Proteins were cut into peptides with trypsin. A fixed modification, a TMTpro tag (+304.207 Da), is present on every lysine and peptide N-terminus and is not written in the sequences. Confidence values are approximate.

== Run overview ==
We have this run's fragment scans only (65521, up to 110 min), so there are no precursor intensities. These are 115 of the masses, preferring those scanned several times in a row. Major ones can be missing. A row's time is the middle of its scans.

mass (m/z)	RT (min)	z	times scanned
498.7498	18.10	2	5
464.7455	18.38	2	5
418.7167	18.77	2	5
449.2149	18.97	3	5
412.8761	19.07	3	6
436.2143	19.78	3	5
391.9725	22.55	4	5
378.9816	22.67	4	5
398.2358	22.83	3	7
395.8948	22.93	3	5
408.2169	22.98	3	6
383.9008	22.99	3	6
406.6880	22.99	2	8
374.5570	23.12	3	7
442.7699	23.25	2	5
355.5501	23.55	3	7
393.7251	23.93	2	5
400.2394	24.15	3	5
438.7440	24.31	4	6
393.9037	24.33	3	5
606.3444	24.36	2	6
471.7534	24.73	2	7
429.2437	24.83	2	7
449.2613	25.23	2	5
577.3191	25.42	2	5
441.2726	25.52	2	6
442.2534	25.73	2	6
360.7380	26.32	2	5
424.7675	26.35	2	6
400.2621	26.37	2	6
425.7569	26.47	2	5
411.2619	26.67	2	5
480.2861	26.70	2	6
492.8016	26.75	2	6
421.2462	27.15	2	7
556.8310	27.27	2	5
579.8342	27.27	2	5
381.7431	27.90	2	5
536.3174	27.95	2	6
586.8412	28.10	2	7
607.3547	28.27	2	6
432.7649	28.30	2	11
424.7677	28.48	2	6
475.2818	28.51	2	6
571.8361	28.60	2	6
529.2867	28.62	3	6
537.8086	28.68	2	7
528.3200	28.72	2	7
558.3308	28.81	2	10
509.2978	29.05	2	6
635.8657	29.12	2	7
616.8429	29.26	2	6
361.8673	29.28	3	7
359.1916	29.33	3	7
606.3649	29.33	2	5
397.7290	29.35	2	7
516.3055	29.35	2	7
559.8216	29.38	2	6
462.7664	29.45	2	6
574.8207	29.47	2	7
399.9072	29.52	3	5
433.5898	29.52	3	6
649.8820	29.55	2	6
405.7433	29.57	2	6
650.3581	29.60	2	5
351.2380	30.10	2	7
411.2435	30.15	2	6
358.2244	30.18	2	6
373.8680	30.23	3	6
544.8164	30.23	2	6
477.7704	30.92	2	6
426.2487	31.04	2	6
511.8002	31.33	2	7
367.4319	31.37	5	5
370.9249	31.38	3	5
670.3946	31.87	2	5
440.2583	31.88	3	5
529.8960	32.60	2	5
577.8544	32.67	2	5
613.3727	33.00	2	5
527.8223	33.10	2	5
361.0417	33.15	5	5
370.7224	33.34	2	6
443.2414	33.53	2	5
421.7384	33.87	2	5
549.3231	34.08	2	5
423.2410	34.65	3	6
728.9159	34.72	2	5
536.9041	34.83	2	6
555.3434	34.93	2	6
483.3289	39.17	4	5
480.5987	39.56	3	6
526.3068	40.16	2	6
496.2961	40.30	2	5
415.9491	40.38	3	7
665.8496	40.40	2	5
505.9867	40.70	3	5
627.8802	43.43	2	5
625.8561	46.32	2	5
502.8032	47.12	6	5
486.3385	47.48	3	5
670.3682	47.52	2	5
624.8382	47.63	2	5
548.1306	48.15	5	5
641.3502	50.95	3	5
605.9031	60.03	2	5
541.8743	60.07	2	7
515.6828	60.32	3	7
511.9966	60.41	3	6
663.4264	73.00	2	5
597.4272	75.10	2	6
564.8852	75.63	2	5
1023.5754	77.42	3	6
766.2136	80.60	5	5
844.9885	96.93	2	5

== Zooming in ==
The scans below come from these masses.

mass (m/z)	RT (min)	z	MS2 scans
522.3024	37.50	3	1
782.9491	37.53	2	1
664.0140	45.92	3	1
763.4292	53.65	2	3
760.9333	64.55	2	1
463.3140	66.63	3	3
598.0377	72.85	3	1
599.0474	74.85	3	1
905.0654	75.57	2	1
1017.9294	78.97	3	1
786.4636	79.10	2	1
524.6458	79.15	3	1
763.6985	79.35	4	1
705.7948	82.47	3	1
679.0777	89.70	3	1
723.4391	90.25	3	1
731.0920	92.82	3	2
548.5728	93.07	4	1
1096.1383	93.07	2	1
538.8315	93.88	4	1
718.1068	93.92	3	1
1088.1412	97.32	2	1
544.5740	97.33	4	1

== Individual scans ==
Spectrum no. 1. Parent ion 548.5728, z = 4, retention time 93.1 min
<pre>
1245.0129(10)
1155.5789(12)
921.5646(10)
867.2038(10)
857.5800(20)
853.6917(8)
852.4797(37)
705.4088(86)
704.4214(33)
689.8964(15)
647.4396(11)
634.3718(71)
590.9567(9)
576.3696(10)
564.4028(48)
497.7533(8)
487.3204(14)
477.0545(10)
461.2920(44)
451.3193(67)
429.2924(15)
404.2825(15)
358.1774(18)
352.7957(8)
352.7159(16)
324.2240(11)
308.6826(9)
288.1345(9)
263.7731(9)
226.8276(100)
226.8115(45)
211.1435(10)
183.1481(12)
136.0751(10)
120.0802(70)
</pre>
Proposed peptide: VTEAFFSALPLM(+15.99)LK
Confidence: very strong
Peak identities:
- 120.0802: imm(F)
- 183.1481: internal LP-28
- 211.1435: internal LP
- 358.1774: internal PLM(+15.99)
- 404.2825: b1
- 429.2924: y5-64^2+
- 451.3193: y1
- 461.2920: y5^2+
- 487.3204: b2-18
- 564.4028: y2
- 634.3718: b3
- 647.4396: y3-64
- 705.4088: b4
- 852.4797: b5
- 857.5800: y5-64

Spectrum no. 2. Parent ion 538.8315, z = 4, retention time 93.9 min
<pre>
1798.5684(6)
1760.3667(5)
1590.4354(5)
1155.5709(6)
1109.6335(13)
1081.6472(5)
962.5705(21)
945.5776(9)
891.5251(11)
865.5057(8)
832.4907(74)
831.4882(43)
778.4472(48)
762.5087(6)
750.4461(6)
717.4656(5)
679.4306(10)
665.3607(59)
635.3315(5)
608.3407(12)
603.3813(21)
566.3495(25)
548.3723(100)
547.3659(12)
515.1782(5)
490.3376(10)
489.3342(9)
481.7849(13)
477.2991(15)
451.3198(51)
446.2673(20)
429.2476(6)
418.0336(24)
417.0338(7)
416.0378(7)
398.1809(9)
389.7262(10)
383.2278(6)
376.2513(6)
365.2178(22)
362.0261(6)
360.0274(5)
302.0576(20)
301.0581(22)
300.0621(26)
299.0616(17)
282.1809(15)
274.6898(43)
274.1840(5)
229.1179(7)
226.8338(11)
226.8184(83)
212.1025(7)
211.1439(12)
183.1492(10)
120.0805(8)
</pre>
Proposed peptide: TAMGILAFPLATLPK
Confidence: very strong
Peak identities:
- 120.0805: imm(F)
- 274.6898: y2^2+
- 282.1809: internal PLA
- 383.2278: internal PLAT
- 429.2476: internal LAFP
- 451.3198: y1
- 477.2991: b2
- 548.3723: y2
- 608.3407: b3
- 665.3607: b4
- 679.4306: y10-17^2+
- 750.4461: a5
- 762.5087: y4
- 778.4472: b5
- 891.5251: b6
- 962.5705: b7
- 1109.6335: b8

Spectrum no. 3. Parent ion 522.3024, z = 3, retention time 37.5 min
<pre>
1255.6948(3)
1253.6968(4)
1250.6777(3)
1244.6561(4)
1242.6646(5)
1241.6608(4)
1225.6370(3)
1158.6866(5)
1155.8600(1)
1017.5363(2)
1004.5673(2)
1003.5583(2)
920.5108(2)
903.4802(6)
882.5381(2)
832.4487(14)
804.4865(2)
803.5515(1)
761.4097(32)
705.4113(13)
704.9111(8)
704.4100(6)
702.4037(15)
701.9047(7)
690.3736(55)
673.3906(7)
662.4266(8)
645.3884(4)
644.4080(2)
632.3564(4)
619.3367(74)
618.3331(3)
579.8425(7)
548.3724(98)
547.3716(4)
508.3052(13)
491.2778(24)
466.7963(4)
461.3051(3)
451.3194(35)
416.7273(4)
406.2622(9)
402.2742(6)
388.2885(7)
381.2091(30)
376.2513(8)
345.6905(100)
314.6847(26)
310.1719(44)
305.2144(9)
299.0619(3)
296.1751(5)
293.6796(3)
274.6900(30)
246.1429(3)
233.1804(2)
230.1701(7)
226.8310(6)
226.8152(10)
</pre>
Proposed peptide: ADQAAAANPK
Confidence: very strong
Peak identities:
- 274.6900: y2^2+
- 305.2144: tag ion
- 376.2513: b1
- 451.3194: y1
- 491.2778: b2
- 548.3724: y2
- 619.3367: b3
- 644.4080: y3-18
- 645.3884: y3-17
- 690.3736: b4
- 761.4097: b5
- 804.4865: y5
- 832.4487: b6
- 903.4802: b7
- 1017.5363: b8

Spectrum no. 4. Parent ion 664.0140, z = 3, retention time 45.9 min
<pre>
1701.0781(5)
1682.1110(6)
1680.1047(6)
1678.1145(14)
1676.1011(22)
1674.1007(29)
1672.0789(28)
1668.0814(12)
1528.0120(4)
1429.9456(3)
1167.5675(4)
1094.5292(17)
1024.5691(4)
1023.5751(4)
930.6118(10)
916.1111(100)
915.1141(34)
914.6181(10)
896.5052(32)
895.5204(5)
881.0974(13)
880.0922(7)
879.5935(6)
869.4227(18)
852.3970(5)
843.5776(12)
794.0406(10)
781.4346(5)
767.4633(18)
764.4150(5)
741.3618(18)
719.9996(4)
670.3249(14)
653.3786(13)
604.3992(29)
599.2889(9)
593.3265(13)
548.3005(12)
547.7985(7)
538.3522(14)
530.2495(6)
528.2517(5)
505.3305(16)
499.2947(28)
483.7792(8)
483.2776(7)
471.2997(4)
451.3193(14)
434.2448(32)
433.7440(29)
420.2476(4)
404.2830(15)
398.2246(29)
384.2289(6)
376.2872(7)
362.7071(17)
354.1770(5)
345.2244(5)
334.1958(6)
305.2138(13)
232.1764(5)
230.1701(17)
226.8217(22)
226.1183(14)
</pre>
Proposed peptide: VTVYEPQQAAAHSER
Confidence: very strong
Peak identities:
- 305.2138: tag ion
- 354.1770: internal PQQ
- 376.2872: a1
- 404.2830: b1
- 505.3305: b2
- 528.2517: y4
- 599.2889: y5
- 604.3992: b3
- 670.3249: y6
- 741.3618: y7
- 767.4633: b4
- 852.3970: y8-17
- 869.4227: y8
- 896.5052: b5
- 1094.5292: y10

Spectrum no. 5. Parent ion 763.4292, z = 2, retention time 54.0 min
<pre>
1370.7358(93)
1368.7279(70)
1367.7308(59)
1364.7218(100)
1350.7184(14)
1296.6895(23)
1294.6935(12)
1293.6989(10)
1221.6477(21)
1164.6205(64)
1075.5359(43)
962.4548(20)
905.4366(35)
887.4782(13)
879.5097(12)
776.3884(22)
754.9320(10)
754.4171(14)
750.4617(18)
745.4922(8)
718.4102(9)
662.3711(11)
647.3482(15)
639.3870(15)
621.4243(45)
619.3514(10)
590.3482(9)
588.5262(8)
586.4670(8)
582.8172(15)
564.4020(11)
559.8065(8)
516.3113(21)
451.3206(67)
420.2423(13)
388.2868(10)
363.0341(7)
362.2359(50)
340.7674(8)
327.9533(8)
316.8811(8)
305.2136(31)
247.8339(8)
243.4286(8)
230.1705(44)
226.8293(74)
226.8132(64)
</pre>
Proposed peptide: GPGMEEGLK
Confidence: very strong
Peak identities:
- 305.2136: tag ion
- 362.2359: b1
- 451.3206: y1
- 516.3113: b3
- 564.4020: y2
- 582.8172: y8^2+
- 619.3514: a4
- 621.4243: y3
- 647.3482: b4
- 750.4617: y4
- 754.4171: prec-18^2+
- 776.3884: b5
- 879.5097: y5
- 905.4366: b6
- 962.4548: b7
- 1075.5359: b8
- 1164.6205: y8

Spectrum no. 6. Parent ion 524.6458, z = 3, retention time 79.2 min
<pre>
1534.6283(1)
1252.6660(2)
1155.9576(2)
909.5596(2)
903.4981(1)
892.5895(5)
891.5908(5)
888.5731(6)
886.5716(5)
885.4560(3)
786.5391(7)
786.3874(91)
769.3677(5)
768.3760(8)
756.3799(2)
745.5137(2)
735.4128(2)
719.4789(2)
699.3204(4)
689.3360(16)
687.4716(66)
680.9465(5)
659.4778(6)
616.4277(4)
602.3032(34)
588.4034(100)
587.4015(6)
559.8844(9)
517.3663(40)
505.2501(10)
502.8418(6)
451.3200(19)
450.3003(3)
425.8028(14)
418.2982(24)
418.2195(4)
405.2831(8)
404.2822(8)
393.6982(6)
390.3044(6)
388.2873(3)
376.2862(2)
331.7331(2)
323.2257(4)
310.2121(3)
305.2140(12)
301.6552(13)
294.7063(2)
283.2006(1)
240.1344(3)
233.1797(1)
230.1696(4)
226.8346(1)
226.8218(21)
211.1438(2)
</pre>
Proposed peptide: LVAVVPSPSWGR
Confidence: very strong
Peak identities:
- 301.6552: y5^2+
- 305.2140: tag ion
- 390.3044: a1
- 393.6982: y7^2+
- 418.2195: y3
- 418.2982: b1
- 505.2501: y4
- 517.3663: b2
- 588.4034: b3
- 602.3032: y5
- 659.4778: a4
- 687.4716: b4
- 689.3360: y6
- 768.3760: y7-18
- 769.3677: y7-17
- 786.3874: y7
- 786.5391: b5
- 885.4560: y8

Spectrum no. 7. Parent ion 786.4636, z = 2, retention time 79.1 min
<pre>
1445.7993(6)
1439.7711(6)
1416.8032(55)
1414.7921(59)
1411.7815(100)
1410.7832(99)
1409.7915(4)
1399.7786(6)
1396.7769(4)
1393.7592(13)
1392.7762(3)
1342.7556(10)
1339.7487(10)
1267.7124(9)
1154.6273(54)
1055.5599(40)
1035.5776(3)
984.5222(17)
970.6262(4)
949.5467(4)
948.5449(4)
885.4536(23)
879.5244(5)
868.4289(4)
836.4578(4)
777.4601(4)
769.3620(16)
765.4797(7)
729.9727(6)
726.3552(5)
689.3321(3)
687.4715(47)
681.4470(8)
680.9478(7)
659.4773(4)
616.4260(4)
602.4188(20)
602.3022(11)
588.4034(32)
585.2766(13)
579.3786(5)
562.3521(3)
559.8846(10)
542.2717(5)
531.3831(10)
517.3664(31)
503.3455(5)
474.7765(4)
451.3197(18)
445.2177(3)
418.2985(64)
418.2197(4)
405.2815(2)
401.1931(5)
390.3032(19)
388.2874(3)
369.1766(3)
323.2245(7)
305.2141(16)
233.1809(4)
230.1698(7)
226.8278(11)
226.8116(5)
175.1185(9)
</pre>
Same neutral mass as scan 6, in a different charge state and at about the same time. Shared peaks include that scan's b1, b2, b3, b4, y3, y5, y6 and y8.
Proposed peptide: LVAVVPSPSWGR
Confidence: very strong
Peak identities:
- 175.1185: y1
- 305.2141: tag ion
- 369.1766: internal PSPS
- 390.3032: a1
- 401.1931: y3-17
- 418.2197: y3
- 418.2985: b1
- 517.3664: b2
- 585.2766: y5-17
- 588.4034: b3
- 602.3022: y5
- 659.4773: a4
- 687.4715: b4
- 689.3321: y6
- 769.3620: y7-17
- 777.4601: prec-18^2+
- 868.4289: y8-17
- 885.4536: y8
- 970.6262: b7
- 984.5222: y9
- 1055.5599: y10
- 1154.6273: y11

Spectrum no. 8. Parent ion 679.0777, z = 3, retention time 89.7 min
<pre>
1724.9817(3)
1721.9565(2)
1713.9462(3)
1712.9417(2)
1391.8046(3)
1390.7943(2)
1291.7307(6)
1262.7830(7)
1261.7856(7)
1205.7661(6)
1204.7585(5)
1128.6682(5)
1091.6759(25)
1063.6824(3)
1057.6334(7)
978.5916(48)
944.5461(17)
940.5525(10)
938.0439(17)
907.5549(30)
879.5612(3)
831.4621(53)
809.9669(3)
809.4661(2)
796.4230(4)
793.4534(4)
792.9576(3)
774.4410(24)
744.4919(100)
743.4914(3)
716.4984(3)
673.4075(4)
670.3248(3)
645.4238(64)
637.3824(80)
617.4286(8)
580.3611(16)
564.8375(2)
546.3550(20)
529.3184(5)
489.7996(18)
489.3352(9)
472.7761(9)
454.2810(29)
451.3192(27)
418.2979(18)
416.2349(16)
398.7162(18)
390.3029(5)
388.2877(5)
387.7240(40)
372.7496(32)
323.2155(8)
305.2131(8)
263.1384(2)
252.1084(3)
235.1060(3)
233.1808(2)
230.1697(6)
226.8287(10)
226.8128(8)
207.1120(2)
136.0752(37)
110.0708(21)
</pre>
Proposed peptide: LAGVVYALIGHGEK
Confidence: moderate
Close rivals: LAGVVYALLGHGEK (very weak)
Peak identities (top candidate):
- 110.0708: imm(H)
- 136.0752: imm(Y)
- 207.1120: internal YA-28
- 235.1060: internal YA
- 252.1084: internal GHG
- 263.1384: internal VY
- 305.2131: tag ion
- 387.7240: y4^2+
- 390.3029: a1
- 416.2349: y5^2+
- 418.2979: b1
- 451.3192: y1
- 472.7761: y6^2+
- 489.3352: b2
- 529.3184: y7^2+
- 546.3550: b3
- 564.8375: y8^2+
- 580.3611: y2
- 617.4286: a4
- 637.3824: y3
- 645.4238: b4
- 673.4075: prec-17^3+
- 716.4984: a5
- 744.4919: b5
- 774.4410: y4
- 792.9576: b13^2+
- 793.4534: b13^2+ M+1
- 809.4661: y13^2+
- 809.9669: y13^2+ M+1
- 831.4621: y5
- 879.5612: a6
- 907.5549: b6
- 944.5461: y6
- 978.5916: b7
- 1057.6334: y7
- 1063.6824: a8
- 1091.6759: b8
- 1128.6682: y8
- 1204.7585: b9
- 1205.7661: b9 M+1
- 1261.7856: b10
- 1262.7830: b10 M+1
- 1291.7307: y9
- 1390.7943: y10
- 1391.8046: y10 M+1

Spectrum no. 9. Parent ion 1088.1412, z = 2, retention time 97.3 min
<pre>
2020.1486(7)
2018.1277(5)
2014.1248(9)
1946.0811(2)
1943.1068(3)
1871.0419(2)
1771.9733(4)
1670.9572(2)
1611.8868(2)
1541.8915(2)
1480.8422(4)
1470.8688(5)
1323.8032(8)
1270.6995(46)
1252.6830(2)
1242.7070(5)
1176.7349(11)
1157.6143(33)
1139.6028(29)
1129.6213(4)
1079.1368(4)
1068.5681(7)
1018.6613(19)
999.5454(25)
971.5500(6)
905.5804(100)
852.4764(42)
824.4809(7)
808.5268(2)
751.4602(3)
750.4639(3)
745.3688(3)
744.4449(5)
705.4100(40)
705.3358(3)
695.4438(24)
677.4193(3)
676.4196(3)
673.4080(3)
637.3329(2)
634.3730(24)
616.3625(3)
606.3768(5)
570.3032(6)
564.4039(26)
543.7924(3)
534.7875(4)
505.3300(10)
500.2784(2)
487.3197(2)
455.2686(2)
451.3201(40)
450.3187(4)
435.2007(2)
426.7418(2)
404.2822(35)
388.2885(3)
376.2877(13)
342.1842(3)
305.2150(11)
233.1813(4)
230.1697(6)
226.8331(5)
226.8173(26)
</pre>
Against scan 1, this peptide measures about 15.99 Da lighter. Recurring here: scan 1's b1, b3, b4, b5, y1 and y2.
Proposed peptide: VTEAFFSALPLMLK
Confidence: very strong
Peak identities:
- 305.2150: tag ion
- 342.1842: internal PLM
- 376.2877: a1
- 404.2822: b1
- 451.3201: y1
- 455.2686: internal LPLM
- 487.3197: b2-18
- 505.3300: b2
- 564.4039: y2
- 606.3768: a3
- 616.3625: b3-18
- 634.3730: b3
- 677.4193: a4
- 695.4438: y3
- 705.4100: b4
- 808.5268: y4
- 824.4809: a5
- 852.4764: b5
- 905.5804: y5
- 971.5500: a6
- 999.5454: b6
- 1018.6613: y6
- 1068.5681: b7-18
- 1079.1368: prec-18^2+
- 1129.6213: a8
- 1139.6028: b8-18
- 1157.6143: b8
- 1176.7349: y8
- 1242.7070: a9
- 1252.6830: b9-18
- 1270.6995: b9
- 1323.8032: y9
- 1470.8688: y10
- 1480.8422: b11
- 1611.8868: b12
- 1670.9572: y12

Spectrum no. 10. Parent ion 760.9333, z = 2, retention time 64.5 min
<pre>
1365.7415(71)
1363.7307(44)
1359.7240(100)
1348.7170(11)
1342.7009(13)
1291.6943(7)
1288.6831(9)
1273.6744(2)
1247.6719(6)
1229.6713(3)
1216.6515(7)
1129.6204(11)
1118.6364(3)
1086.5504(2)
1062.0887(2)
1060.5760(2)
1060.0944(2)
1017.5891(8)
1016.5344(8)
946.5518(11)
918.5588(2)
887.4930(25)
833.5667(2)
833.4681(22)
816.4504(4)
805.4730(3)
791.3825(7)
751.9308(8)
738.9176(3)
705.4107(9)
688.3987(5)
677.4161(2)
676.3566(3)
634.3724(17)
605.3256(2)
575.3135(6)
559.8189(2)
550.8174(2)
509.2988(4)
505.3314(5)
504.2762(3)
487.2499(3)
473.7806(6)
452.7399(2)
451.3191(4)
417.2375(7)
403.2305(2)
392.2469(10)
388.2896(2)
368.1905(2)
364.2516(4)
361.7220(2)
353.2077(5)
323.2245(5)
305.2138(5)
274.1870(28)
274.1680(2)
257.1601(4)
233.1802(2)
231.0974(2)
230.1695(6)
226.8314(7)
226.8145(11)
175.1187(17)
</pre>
Proposed peptide: SLEAQLATEVR
Confidence: very strong
Peak identities:
- 175.1187: y1
- 257.1601: y2-17
- 274.1870: y2
- 305.2138: tag ion
- 364.2516: a1
- 392.2469: b1
- 403.2305: y3
- 487.2499: y4-17
- 504.2762: y4
- 505.3314: b2
- 575.3135: y5
- 634.3724: b3
- 677.4161: a4
- 688.3987: y6
- 705.4107: b4
- 751.9308: prec-18^2+
- 805.4730: a5
- 816.4504: y7
- 833.4681: b5
- 887.4930: y8
- 918.5588: a6
- 946.5518: b6
- 1016.5344: y9
- 1017.5891: b7
- 1118.6364: b8
- 1129.6204: y10
- 1229.6713: b9-18
- 1247.6719: b9

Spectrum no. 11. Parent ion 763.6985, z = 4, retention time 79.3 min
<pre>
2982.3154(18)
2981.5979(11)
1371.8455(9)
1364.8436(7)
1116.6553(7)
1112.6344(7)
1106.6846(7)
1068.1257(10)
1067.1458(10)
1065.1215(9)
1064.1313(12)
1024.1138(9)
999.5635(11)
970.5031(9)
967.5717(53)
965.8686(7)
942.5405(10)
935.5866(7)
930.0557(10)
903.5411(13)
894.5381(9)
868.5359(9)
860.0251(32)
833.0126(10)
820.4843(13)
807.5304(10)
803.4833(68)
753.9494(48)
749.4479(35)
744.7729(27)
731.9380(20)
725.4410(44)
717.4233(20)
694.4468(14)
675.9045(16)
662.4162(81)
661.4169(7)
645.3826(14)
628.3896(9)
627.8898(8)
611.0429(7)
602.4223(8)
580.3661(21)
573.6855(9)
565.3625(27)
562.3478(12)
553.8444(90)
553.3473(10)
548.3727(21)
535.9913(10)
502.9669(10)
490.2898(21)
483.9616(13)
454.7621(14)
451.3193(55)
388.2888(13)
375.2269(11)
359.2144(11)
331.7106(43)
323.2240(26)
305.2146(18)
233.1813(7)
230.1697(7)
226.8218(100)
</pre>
Proposed peptide: GQPSKPFVGVLSAGINAASPNK
Confidence: very strong
Peak identities:
- 305.2146: tag ion
- 331.7106: y3^2+
- 375.2269: y4^2+
- 451.3193: y1
- 490.2898: b2
- 553.8444: b5^2+
- 565.3625: y2
- 645.3826: y3-17
- 662.4162: y3
- 675.9045: b7^2+
- 725.4410: b8^2+
- 749.4479: y4
- 753.9494: b9^2+
- 803.4833: b10^2+
- 820.4843: y5
- 860.0251: b11^2+
- 894.5381: b12-18^2+
- 903.5411: b12^2+
- 930.0557: b13-18^2+
- 967.5717: b14^2+
- 1024.1138: b15^2+
- 1106.6846: b5
- 1116.6553: b17^2+

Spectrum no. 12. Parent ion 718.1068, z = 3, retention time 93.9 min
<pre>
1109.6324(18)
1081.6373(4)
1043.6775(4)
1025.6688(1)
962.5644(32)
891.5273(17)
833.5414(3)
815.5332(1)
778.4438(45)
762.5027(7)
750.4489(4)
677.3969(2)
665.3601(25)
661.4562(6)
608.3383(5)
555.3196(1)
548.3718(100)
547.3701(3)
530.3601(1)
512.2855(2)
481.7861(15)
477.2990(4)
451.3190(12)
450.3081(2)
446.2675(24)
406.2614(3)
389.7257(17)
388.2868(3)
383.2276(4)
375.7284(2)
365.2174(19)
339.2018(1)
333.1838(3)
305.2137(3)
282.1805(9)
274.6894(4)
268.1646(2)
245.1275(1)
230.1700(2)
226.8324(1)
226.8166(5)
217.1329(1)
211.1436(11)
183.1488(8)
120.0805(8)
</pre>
The same neutral mass as scan 2, at another charge and at about the same time. Shared peaks include that scan's b5, b6, b7, b8, y1, y2, y2^2+ and y4.
Proposed peptide: TAMGILAFPLATLPK
Confidence: very strong
Peak identities:
- 120.0805: imm(F)
- 183.1488: internal PL-28
- 211.1436: internal PL
- 217.1329: internal FP-28
- 245.1275: internal FP
- 274.6894: y2^2+
- 282.1805: internal PLA
- 305.2137: tag ion
- 383.2276: internal PLAT
- 406.2614: b1
- 451.3190: y1
- 477.2990: b2
- 530.3601: y2-18
- 548.3718: y2
- 608.3383: b3
- 661.4562: y3
- 665.3601: b4
- 750.4489: a5
- 762.5027: y4
- 778.4438: b5
- 815.5332: y5-18
- 833.5414: y5
- 891.5273: b6
- 962.5644: b7
- 1025.6688: y7-18
- 1043.6775: y7
- 1081.6373: a8
- 1109.6324: b8

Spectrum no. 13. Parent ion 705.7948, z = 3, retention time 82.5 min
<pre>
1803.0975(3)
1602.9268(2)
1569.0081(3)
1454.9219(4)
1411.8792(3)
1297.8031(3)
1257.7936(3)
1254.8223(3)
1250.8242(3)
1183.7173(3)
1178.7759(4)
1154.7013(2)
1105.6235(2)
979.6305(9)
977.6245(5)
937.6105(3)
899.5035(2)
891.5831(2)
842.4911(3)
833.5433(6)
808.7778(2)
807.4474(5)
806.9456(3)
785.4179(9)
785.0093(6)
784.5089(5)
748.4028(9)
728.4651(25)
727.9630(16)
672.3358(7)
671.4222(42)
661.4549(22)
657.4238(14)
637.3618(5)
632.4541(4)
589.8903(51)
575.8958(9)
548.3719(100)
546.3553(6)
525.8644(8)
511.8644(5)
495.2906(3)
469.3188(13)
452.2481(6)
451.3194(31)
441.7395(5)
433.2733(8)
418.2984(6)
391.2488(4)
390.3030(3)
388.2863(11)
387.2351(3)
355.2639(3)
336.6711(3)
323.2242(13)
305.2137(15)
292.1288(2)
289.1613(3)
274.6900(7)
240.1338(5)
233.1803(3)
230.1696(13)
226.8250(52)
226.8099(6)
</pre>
Proposed peptide: KLSLQYILPK
Confidence: very strong
Peak identities:
- 274.6900: y2^2+
- 292.1288: internal QY
- 305.2137: tag ion
- 451.3194: y1
- 469.3188: b3^2+
- 525.8644: b4^2+
- 548.3719: y2
- 589.8903: b5^2+
- 661.4549: y3
- 671.4222: b6^2+
- 727.9630: b7^2+
- 728.4651: b7^2+ M+1
- 784.5089: b8^2+
- 785.0093: b8^2+ M+1
- 937.6105: y5
- 1178.7759: b5
- 1454.9219: b7

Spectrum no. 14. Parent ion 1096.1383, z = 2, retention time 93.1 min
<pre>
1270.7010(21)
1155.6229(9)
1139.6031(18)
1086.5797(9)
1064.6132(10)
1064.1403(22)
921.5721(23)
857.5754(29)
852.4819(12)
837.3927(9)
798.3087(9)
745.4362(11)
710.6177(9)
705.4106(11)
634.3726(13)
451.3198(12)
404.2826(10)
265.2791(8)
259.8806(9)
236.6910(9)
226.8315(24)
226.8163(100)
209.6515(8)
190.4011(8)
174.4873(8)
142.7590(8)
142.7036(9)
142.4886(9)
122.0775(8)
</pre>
Same neutral mass as scan 1, at another charge and at about the same time. Shared peaks include that scan's b1, b3, b4, b5 and y1.
Proposed peptide: VTEAFFSALPLM(+15.99)LK
Confidence: very strong
Peak identities:
- 404.2826: b1
- 451.3198: y1
- 634.3726: b3
- 705.4106: b4
- 852.4819: b5
- 857.5754: y5-64
- 921.5721: y5
- 1064.1403: prec-64^2+
- 1086.5797: b7
- 1139.6031: b8-18
- 1270.7010: b9

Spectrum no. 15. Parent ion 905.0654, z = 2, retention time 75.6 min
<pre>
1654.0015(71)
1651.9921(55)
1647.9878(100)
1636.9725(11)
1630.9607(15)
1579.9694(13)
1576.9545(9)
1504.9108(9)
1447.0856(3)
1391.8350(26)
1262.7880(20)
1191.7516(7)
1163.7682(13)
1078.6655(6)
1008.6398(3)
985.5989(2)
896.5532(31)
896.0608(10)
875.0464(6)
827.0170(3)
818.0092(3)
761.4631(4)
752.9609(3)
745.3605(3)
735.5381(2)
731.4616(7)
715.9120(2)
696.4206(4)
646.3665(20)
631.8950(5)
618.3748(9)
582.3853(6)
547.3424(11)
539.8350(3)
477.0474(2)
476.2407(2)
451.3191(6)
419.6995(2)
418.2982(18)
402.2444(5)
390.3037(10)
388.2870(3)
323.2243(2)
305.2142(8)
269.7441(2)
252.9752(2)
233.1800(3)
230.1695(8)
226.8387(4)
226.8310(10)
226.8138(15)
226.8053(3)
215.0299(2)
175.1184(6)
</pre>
Proposed peptide: IEALKPFGGIR
Confidence: very strong
Peak identities:
- 175.1184: y1
- 305.2142: tag ion
- 390.3037: a1
- 402.2444: y4
- 418.2982: b1
- 539.8350: y7^2+
- 547.3424: b2
- 582.3853: b5^2+
- 618.3748: b3
- 631.8950: y9^2+
- 646.3665: y6
- 696.4206: y10^2+
- 731.4616: b4
- 752.9609: b9-17^2+
- 761.4631: b9^2+
- 818.0092: b10^2+
- 896.0608: prec-18^2+
- 896.5532: prec-17^2+
- 1078.6655: y7
- 1163.7682: b5
- 1191.7516: y8
- 1262.7880: y9
- 1391.8350: y10
- 1504.9108: b9-17

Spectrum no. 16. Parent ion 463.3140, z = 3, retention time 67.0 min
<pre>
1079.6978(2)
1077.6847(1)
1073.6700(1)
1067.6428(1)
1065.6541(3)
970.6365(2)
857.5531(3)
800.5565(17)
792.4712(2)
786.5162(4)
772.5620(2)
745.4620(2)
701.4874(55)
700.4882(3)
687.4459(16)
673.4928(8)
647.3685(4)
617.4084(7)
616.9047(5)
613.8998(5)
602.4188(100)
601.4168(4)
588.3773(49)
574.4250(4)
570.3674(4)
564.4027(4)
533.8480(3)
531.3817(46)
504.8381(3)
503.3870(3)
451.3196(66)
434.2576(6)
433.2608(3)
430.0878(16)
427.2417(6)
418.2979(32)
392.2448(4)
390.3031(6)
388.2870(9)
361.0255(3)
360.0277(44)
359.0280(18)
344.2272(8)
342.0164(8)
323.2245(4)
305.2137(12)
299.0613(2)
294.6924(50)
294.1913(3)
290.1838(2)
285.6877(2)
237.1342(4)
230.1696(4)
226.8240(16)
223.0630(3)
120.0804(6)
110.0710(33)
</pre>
Proposed peptide: LLAVVHK
Confidence: very strong
Peak identities:
- 110.0710: imm(H)
- 237.1342: internal VH
- 294.6924: y2^2+
- 305.2137: tag ion
- 344.2272: y3^2+
- 390.3031: a1
- 418.2979: b1
- 451.3196: y1
- 503.3870: a2
- 531.3817: b2
- 570.3674: y2-18
- 574.4250: a3
- 588.3773: y2
- 602.4188: b3
- 673.4928: a4
- 687.4459: y3
- 701.4874: b4
- 772.5620: a5
- 786.5162: y4
- 800.5565: b5
- 857.5531: y5
- 970.6365: y6

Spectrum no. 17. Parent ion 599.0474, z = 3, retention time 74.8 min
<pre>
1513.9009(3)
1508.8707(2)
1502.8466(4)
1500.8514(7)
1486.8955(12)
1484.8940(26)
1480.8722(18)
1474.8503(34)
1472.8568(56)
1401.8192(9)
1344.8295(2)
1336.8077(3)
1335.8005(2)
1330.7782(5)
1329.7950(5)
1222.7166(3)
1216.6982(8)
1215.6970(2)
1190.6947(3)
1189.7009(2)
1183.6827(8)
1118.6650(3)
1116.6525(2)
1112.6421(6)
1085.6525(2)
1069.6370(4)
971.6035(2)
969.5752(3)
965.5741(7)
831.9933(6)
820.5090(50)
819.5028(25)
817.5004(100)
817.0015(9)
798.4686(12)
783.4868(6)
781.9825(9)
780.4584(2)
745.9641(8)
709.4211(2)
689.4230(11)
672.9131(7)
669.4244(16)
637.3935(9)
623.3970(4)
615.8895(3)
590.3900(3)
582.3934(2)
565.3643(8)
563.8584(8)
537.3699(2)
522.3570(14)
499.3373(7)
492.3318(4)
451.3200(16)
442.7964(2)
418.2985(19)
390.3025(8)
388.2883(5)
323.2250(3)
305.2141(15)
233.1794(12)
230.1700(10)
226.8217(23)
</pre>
Proposed peptide: LFKEFAK
Confidence: very strong
Peak identities:
- 305.2141: tag ion
- 390.3025: a1
- 418.2985: b1
- 451.3200: y1
- 499.3373: b3^2+
- 522.3570: y2
- 537.3699: a2
- 563.8584: b4^2+
- 565.3643: b2
- 615.8895: y5^2+
- 637.3935: b5^2+
- 669.4244: y3
- 672.9131: b6^2+
- 689.4230: y6^2+
- 709.4211: internal FKE
- 780.4584: y4-18
- 798.4686: y4

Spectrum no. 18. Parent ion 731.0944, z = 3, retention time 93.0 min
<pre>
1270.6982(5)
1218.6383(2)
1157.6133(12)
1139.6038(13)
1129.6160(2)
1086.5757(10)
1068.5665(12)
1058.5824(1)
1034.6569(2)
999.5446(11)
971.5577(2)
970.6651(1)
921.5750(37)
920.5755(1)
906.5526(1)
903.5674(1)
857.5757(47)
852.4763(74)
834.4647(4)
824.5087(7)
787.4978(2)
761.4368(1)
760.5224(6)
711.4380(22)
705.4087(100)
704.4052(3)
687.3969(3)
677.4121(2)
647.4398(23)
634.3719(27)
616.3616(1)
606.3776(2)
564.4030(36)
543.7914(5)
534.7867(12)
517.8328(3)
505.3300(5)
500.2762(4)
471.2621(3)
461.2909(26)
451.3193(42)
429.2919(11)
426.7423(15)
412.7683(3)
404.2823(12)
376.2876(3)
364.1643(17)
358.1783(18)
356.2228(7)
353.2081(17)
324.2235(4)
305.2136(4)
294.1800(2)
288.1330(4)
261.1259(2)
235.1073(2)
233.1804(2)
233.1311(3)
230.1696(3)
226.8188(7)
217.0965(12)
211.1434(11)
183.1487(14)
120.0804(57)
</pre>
The same neutral mass as scan 14, at another charge and at about the same time. The peaks in common include that scan's b1, b3, b4, b5, b7, b9, y1 and y5.
Proposed peptide: VTEAFFSALPLM(+15.99)LK
Confidence: very strong
Peak identities:
- 120.0804: imm(F)
- 183.1487: internal LP-28
- 211.1434: internal LP
- 217.0965: internal FS-18
- 233.1311: internal LM(+15.99)-28
- 235.1073: internal FS
- 261.1259: internal LM(+15.99)
- 305.2136: tag ion
- 324.2235: y3-64^2+
- 356.2228: y3^2+
- 358.1783: internal PLM(+15.99)
- 376.2876: a1
- 404.2823: b1
- 412.7683: y4^2+
- 429.2919: y5-64^2+
- 451.3193: y1
- 461.2909: y5^2+
- 471.2621: internal LPLM(+15.99)
- 505.3300: b2
- 517.8328: y6^2+
- 564.4030: y2
- 606.3776: a3
- 616.3616: b3-18
- 634.3719: b3
- 647.4398: y3-64
- 677.4121: a4
- 687.3969: b4-18
- 705.4087: b4
- 711.4380: y3
- 760.5224: y4-64
- 834.4647: b5-18
- 852.4763: b5
- 857.5757: y5-64
- 921.5750: y5
- 970.6651: y6-64
- 999.5446: b6
- 1034.6569: y6
- 1058.5824: a7
- 1068.5665: b7-18
- 1086.5757: b7
- 1129.6160: a8
- 1139.6038: b8-18
- 1157.6133: b8
- 1270.6982: b9

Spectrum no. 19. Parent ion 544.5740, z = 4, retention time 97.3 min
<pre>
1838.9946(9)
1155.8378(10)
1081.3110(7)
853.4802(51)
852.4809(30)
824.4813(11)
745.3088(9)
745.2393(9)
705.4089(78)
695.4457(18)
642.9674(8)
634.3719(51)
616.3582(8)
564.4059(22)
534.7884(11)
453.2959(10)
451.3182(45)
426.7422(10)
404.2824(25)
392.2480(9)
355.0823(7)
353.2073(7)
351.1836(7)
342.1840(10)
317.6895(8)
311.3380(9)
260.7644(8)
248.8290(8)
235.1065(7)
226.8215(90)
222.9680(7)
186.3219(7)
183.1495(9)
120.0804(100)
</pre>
The same neutral mass as scan 9, in a different charge state and at about the same time. Shared peaks include scan 9's b1, b3, b4, b5, y1, y2 and y3.
Proposed peptide: VTEAFFSALPLMLK
Confidence: very strong
Peak identities:
- 120.0804: imm(F)
- 235.1065: internal FS
- 342.1840: internal PLM
- 404.2824: b1
- 451.3182: y1
- 453.2959: y5^2+
- 564.4059: y2
- 616.3582: b3-18
- 634.3719: b3
- 695.4457: y3
- 705.4089: b4
- 824.4813: a5
- 852.4809: b5

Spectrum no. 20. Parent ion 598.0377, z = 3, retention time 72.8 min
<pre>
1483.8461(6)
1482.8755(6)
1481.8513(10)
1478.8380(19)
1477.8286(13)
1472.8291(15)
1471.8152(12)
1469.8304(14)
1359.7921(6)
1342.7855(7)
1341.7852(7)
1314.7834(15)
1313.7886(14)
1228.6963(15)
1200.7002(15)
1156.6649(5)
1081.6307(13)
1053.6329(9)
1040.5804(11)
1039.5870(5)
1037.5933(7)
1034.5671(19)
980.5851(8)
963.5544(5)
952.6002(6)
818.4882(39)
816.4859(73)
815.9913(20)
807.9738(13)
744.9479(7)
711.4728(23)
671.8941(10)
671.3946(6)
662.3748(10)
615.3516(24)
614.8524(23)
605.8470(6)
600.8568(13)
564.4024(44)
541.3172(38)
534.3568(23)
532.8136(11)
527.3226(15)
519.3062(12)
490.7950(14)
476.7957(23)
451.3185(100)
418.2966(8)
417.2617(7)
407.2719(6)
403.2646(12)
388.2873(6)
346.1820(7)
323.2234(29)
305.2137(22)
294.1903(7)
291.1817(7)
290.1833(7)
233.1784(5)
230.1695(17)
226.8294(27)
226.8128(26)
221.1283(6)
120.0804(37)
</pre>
Proposed peptide: RVTTAFTFIK
Confidence: strong
Peak identities:
- 120.0804: imm(F)
- 305.2137: tag ion
- 417.2617: b5^2+
- 451.3185: y1
- 490.7950: b6^2+
- 541.3172: b7^2+
- 564.4024: y2
- 605.8470: b8-18^2+
- 614.8524: b8^2+
- 615.3516: b8^2+ M+1
- 671.3946: b9^2+
- 711.4728: y3
- 816.4859: b5-17
- 963.5544: b6-17
- 980.5851: b6
- 1053.6329: a7
- 1081.6307: b7
- 1200.7002: a8
- 1228.6963: b8
- 1313.7886: a9
- 1314.7834: a9 M+1
- 1341.7852: b9
- 1342.7855: b9 M+1

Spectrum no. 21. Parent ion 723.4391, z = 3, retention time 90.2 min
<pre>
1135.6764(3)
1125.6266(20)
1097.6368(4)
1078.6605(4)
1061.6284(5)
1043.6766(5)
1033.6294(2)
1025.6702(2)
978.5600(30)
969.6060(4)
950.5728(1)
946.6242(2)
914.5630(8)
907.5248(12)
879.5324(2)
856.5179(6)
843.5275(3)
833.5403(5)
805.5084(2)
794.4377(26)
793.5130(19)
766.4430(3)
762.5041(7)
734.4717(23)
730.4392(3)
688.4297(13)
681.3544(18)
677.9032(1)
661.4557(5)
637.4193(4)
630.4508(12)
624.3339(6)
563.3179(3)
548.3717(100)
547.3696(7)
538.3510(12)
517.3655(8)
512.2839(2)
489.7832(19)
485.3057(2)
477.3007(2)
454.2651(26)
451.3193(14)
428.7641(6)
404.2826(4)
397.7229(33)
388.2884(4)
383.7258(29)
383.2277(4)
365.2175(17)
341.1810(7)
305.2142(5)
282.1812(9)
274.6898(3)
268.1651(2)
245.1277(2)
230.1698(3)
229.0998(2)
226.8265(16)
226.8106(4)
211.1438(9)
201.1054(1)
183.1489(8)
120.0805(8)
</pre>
Relative to scan 12, the neutral mass is about 16.00 Da heavier. Recurring here: that scan's b2, y1, y2, y2^2+, y3, y4, y5 and y7. Shifted by that mass: that scan's b3 to 624.3339, b4 to 681.3544, b5 to 794.4377, b6 to 907.5248, b7 to 978.5600.
Proposed peptide: TAM(+15.99)GILAFPLATLPK
Confidence: very strong
Peak identities:
- 120.0805: imm(F)
- 183.1489: internal PL-28
- 211.1438: internal PL
- 245.1277: internal FP
- 274.6898: y2^2+
- 282.1812: internal PLA
- 305.2142: tag ion
- 383.2277: internal PLAT
- 451.3193: y1
- 477.3007: b2
- 548.3717: y2
- 624.3339: b3
- 661.4557: y3
- 681.3544: b4
- 730.4392: b5-64
- 762.5041: y4
- 766.4430: a5
- 794.4377: b5
- 833.5403: y5
- 843.5275: b6-64
- 879.5324: a6
- 907.5248: b6
- 914.5630: b7-64
- 946.6242: y6
- 978.5600: b7
- 1025.6702: y7-18
- 1043.6766: y7
- 1061.6284: b8-64
- 1097.6368: a8
- 1125.6266: b8

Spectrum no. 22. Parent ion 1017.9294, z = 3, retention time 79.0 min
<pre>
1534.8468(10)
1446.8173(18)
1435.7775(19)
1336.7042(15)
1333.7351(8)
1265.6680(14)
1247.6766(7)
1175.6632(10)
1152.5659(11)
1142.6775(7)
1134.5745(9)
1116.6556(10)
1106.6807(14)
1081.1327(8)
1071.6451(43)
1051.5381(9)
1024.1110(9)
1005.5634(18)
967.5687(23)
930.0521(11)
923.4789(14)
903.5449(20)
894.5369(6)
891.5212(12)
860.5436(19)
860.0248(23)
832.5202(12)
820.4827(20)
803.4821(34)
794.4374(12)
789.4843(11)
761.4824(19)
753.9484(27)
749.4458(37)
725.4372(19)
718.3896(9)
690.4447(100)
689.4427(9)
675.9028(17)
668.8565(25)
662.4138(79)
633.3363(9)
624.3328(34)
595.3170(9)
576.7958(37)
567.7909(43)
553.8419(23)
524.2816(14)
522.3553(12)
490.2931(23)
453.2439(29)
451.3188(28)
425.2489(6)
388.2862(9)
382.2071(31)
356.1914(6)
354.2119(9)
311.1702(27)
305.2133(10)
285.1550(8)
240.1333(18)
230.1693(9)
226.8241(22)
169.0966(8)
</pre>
Same neutral mass as scan 11, in a different charge state and at about the same time. Recurring here: that scan's b12^2+, b14^2+, b15^2+, b17^2+, y1, y3, y4 and y5.
Proposed peptide: GQPSKPFVGVLSAGINAASPNK
Confidence: very strong
Peak identities:
- 285.1550: internal GIN
- 305.2133: tag ion
- 356.1914: internal AGIN
- 451.3188: y1
- 490.2931: b2
- 553.8419: b5^2+
- 662.4138: y3
- 675.9028: b7^2+
- 725.4372: b8^2+
- 749.4458: y4
- 753.9484: b9^2+
- 803.4821: b10^2+
- 820.4827: y5
- 860.0248: b11^2+
- 891.5212: y6
- 894.5369: b12-18^2+
- 903.5449: b12^2+
- 930.0521: b13-18^2+
- 967.5687: b14^2+
- 1005.5634: y7
- 1024.1110: b15^2+
- 1081.1327: b16^2+
- 1106.6807: b5
- 1116.6556: b17^2+
- 1175.6632: y9
- 1333.7351: y11
- 1446.8173: y12
Probably mixed in: M(+15.99)ITGAEQTIAVVNAQEEEVAAAPAAAAAPAAAAPAAK, 4+, precursor 1018.30. Ions: y2 522.3553, y4 690.4447, y5 761.4824, b5 794.4374, y6 832.5202, b6 923.4789, b7 1051.5381, y9 1071.6451, y10 1142.6775, b9 1265.6680, b10 1336.7042, b11 1435.7775, b12 1534.8468

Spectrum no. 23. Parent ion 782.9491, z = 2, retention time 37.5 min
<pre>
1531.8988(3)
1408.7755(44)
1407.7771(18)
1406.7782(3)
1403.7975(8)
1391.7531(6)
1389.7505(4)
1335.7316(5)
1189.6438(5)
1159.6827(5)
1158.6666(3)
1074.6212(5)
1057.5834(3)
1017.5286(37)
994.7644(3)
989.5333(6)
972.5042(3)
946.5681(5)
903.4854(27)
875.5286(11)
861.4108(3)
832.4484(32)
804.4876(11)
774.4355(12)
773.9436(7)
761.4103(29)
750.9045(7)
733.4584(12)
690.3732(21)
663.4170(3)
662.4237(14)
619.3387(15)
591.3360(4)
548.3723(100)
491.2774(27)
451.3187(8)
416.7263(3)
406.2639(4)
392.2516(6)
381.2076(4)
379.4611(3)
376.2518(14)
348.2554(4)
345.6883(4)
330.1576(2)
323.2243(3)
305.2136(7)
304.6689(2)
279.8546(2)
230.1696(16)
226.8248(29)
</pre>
The same neutral mass as scan 3, at another charge and at about the same time. The peaks in common include scan 3's b4, b5, b6, b7, b8, y1, y2 and y5.
Proposed peptide: ADQAAAANPK
Confidence: very strong
Peak identities:
- 305.2136: tag ion
- 348.2554: a1
- 376.2518: b1
- 451.3187: y1
- 491.2774: b2
- 548.3723: y2
- 591.3360: a3
- 619.3387: b3
- 662.4237: y3
- 690.3732: b4
- 733.4584: y4
- 761.4103: b5
- 773.9436: prec-18^2+
- 774.4355: prec-17^2+
- 804.4876: y5
- 832.4484: b6
- 875.5286: y6
- 903.4854: b7
- 946.5681: y7
- 989.5333: a8
- 1017.5286: b8
- 1057.5834: y8-17
- 1074.6212: y8
- 1189.6438: y9

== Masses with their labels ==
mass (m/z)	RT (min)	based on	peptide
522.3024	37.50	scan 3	ADQAAAANPK
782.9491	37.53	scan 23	ADQAAAANPK
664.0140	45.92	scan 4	VTVYEPQQAAAHSER
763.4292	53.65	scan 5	GPGMEEGLK
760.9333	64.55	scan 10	SLEAQLATEVR
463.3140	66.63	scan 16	LLAVVHK
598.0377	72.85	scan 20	RVTTAFTFIK
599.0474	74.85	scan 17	LFKEFAK
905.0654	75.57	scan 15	IEALKPFGGIR
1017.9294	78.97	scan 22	GQPSKPFVGVLSAGINAASPNK
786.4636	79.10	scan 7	LVAVVPSPSWGR
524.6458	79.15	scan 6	LVAVVPSPSWGR
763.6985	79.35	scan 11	GQPSKPFVGVLSAGINAASPNK
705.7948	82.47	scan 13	KLSLQYILPK
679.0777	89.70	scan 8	LAGVVYALIGHGEK (I or L uncertain)
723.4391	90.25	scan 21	TAM(+15.99)GILAFPLATLPK
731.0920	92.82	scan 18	VTEAFFSALPLM(+15.99)LK
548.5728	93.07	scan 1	VTEAFFSALPLM(+15.99)LK
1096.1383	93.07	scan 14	VTEAFFSALPLM(+15.99)LK
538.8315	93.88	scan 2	TAMGILAFPLATLPK
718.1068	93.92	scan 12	TAMGILAFPLATLPK
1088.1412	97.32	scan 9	VTEAFFSALPLMLK
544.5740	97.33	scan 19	VTEAFFSALPLMLK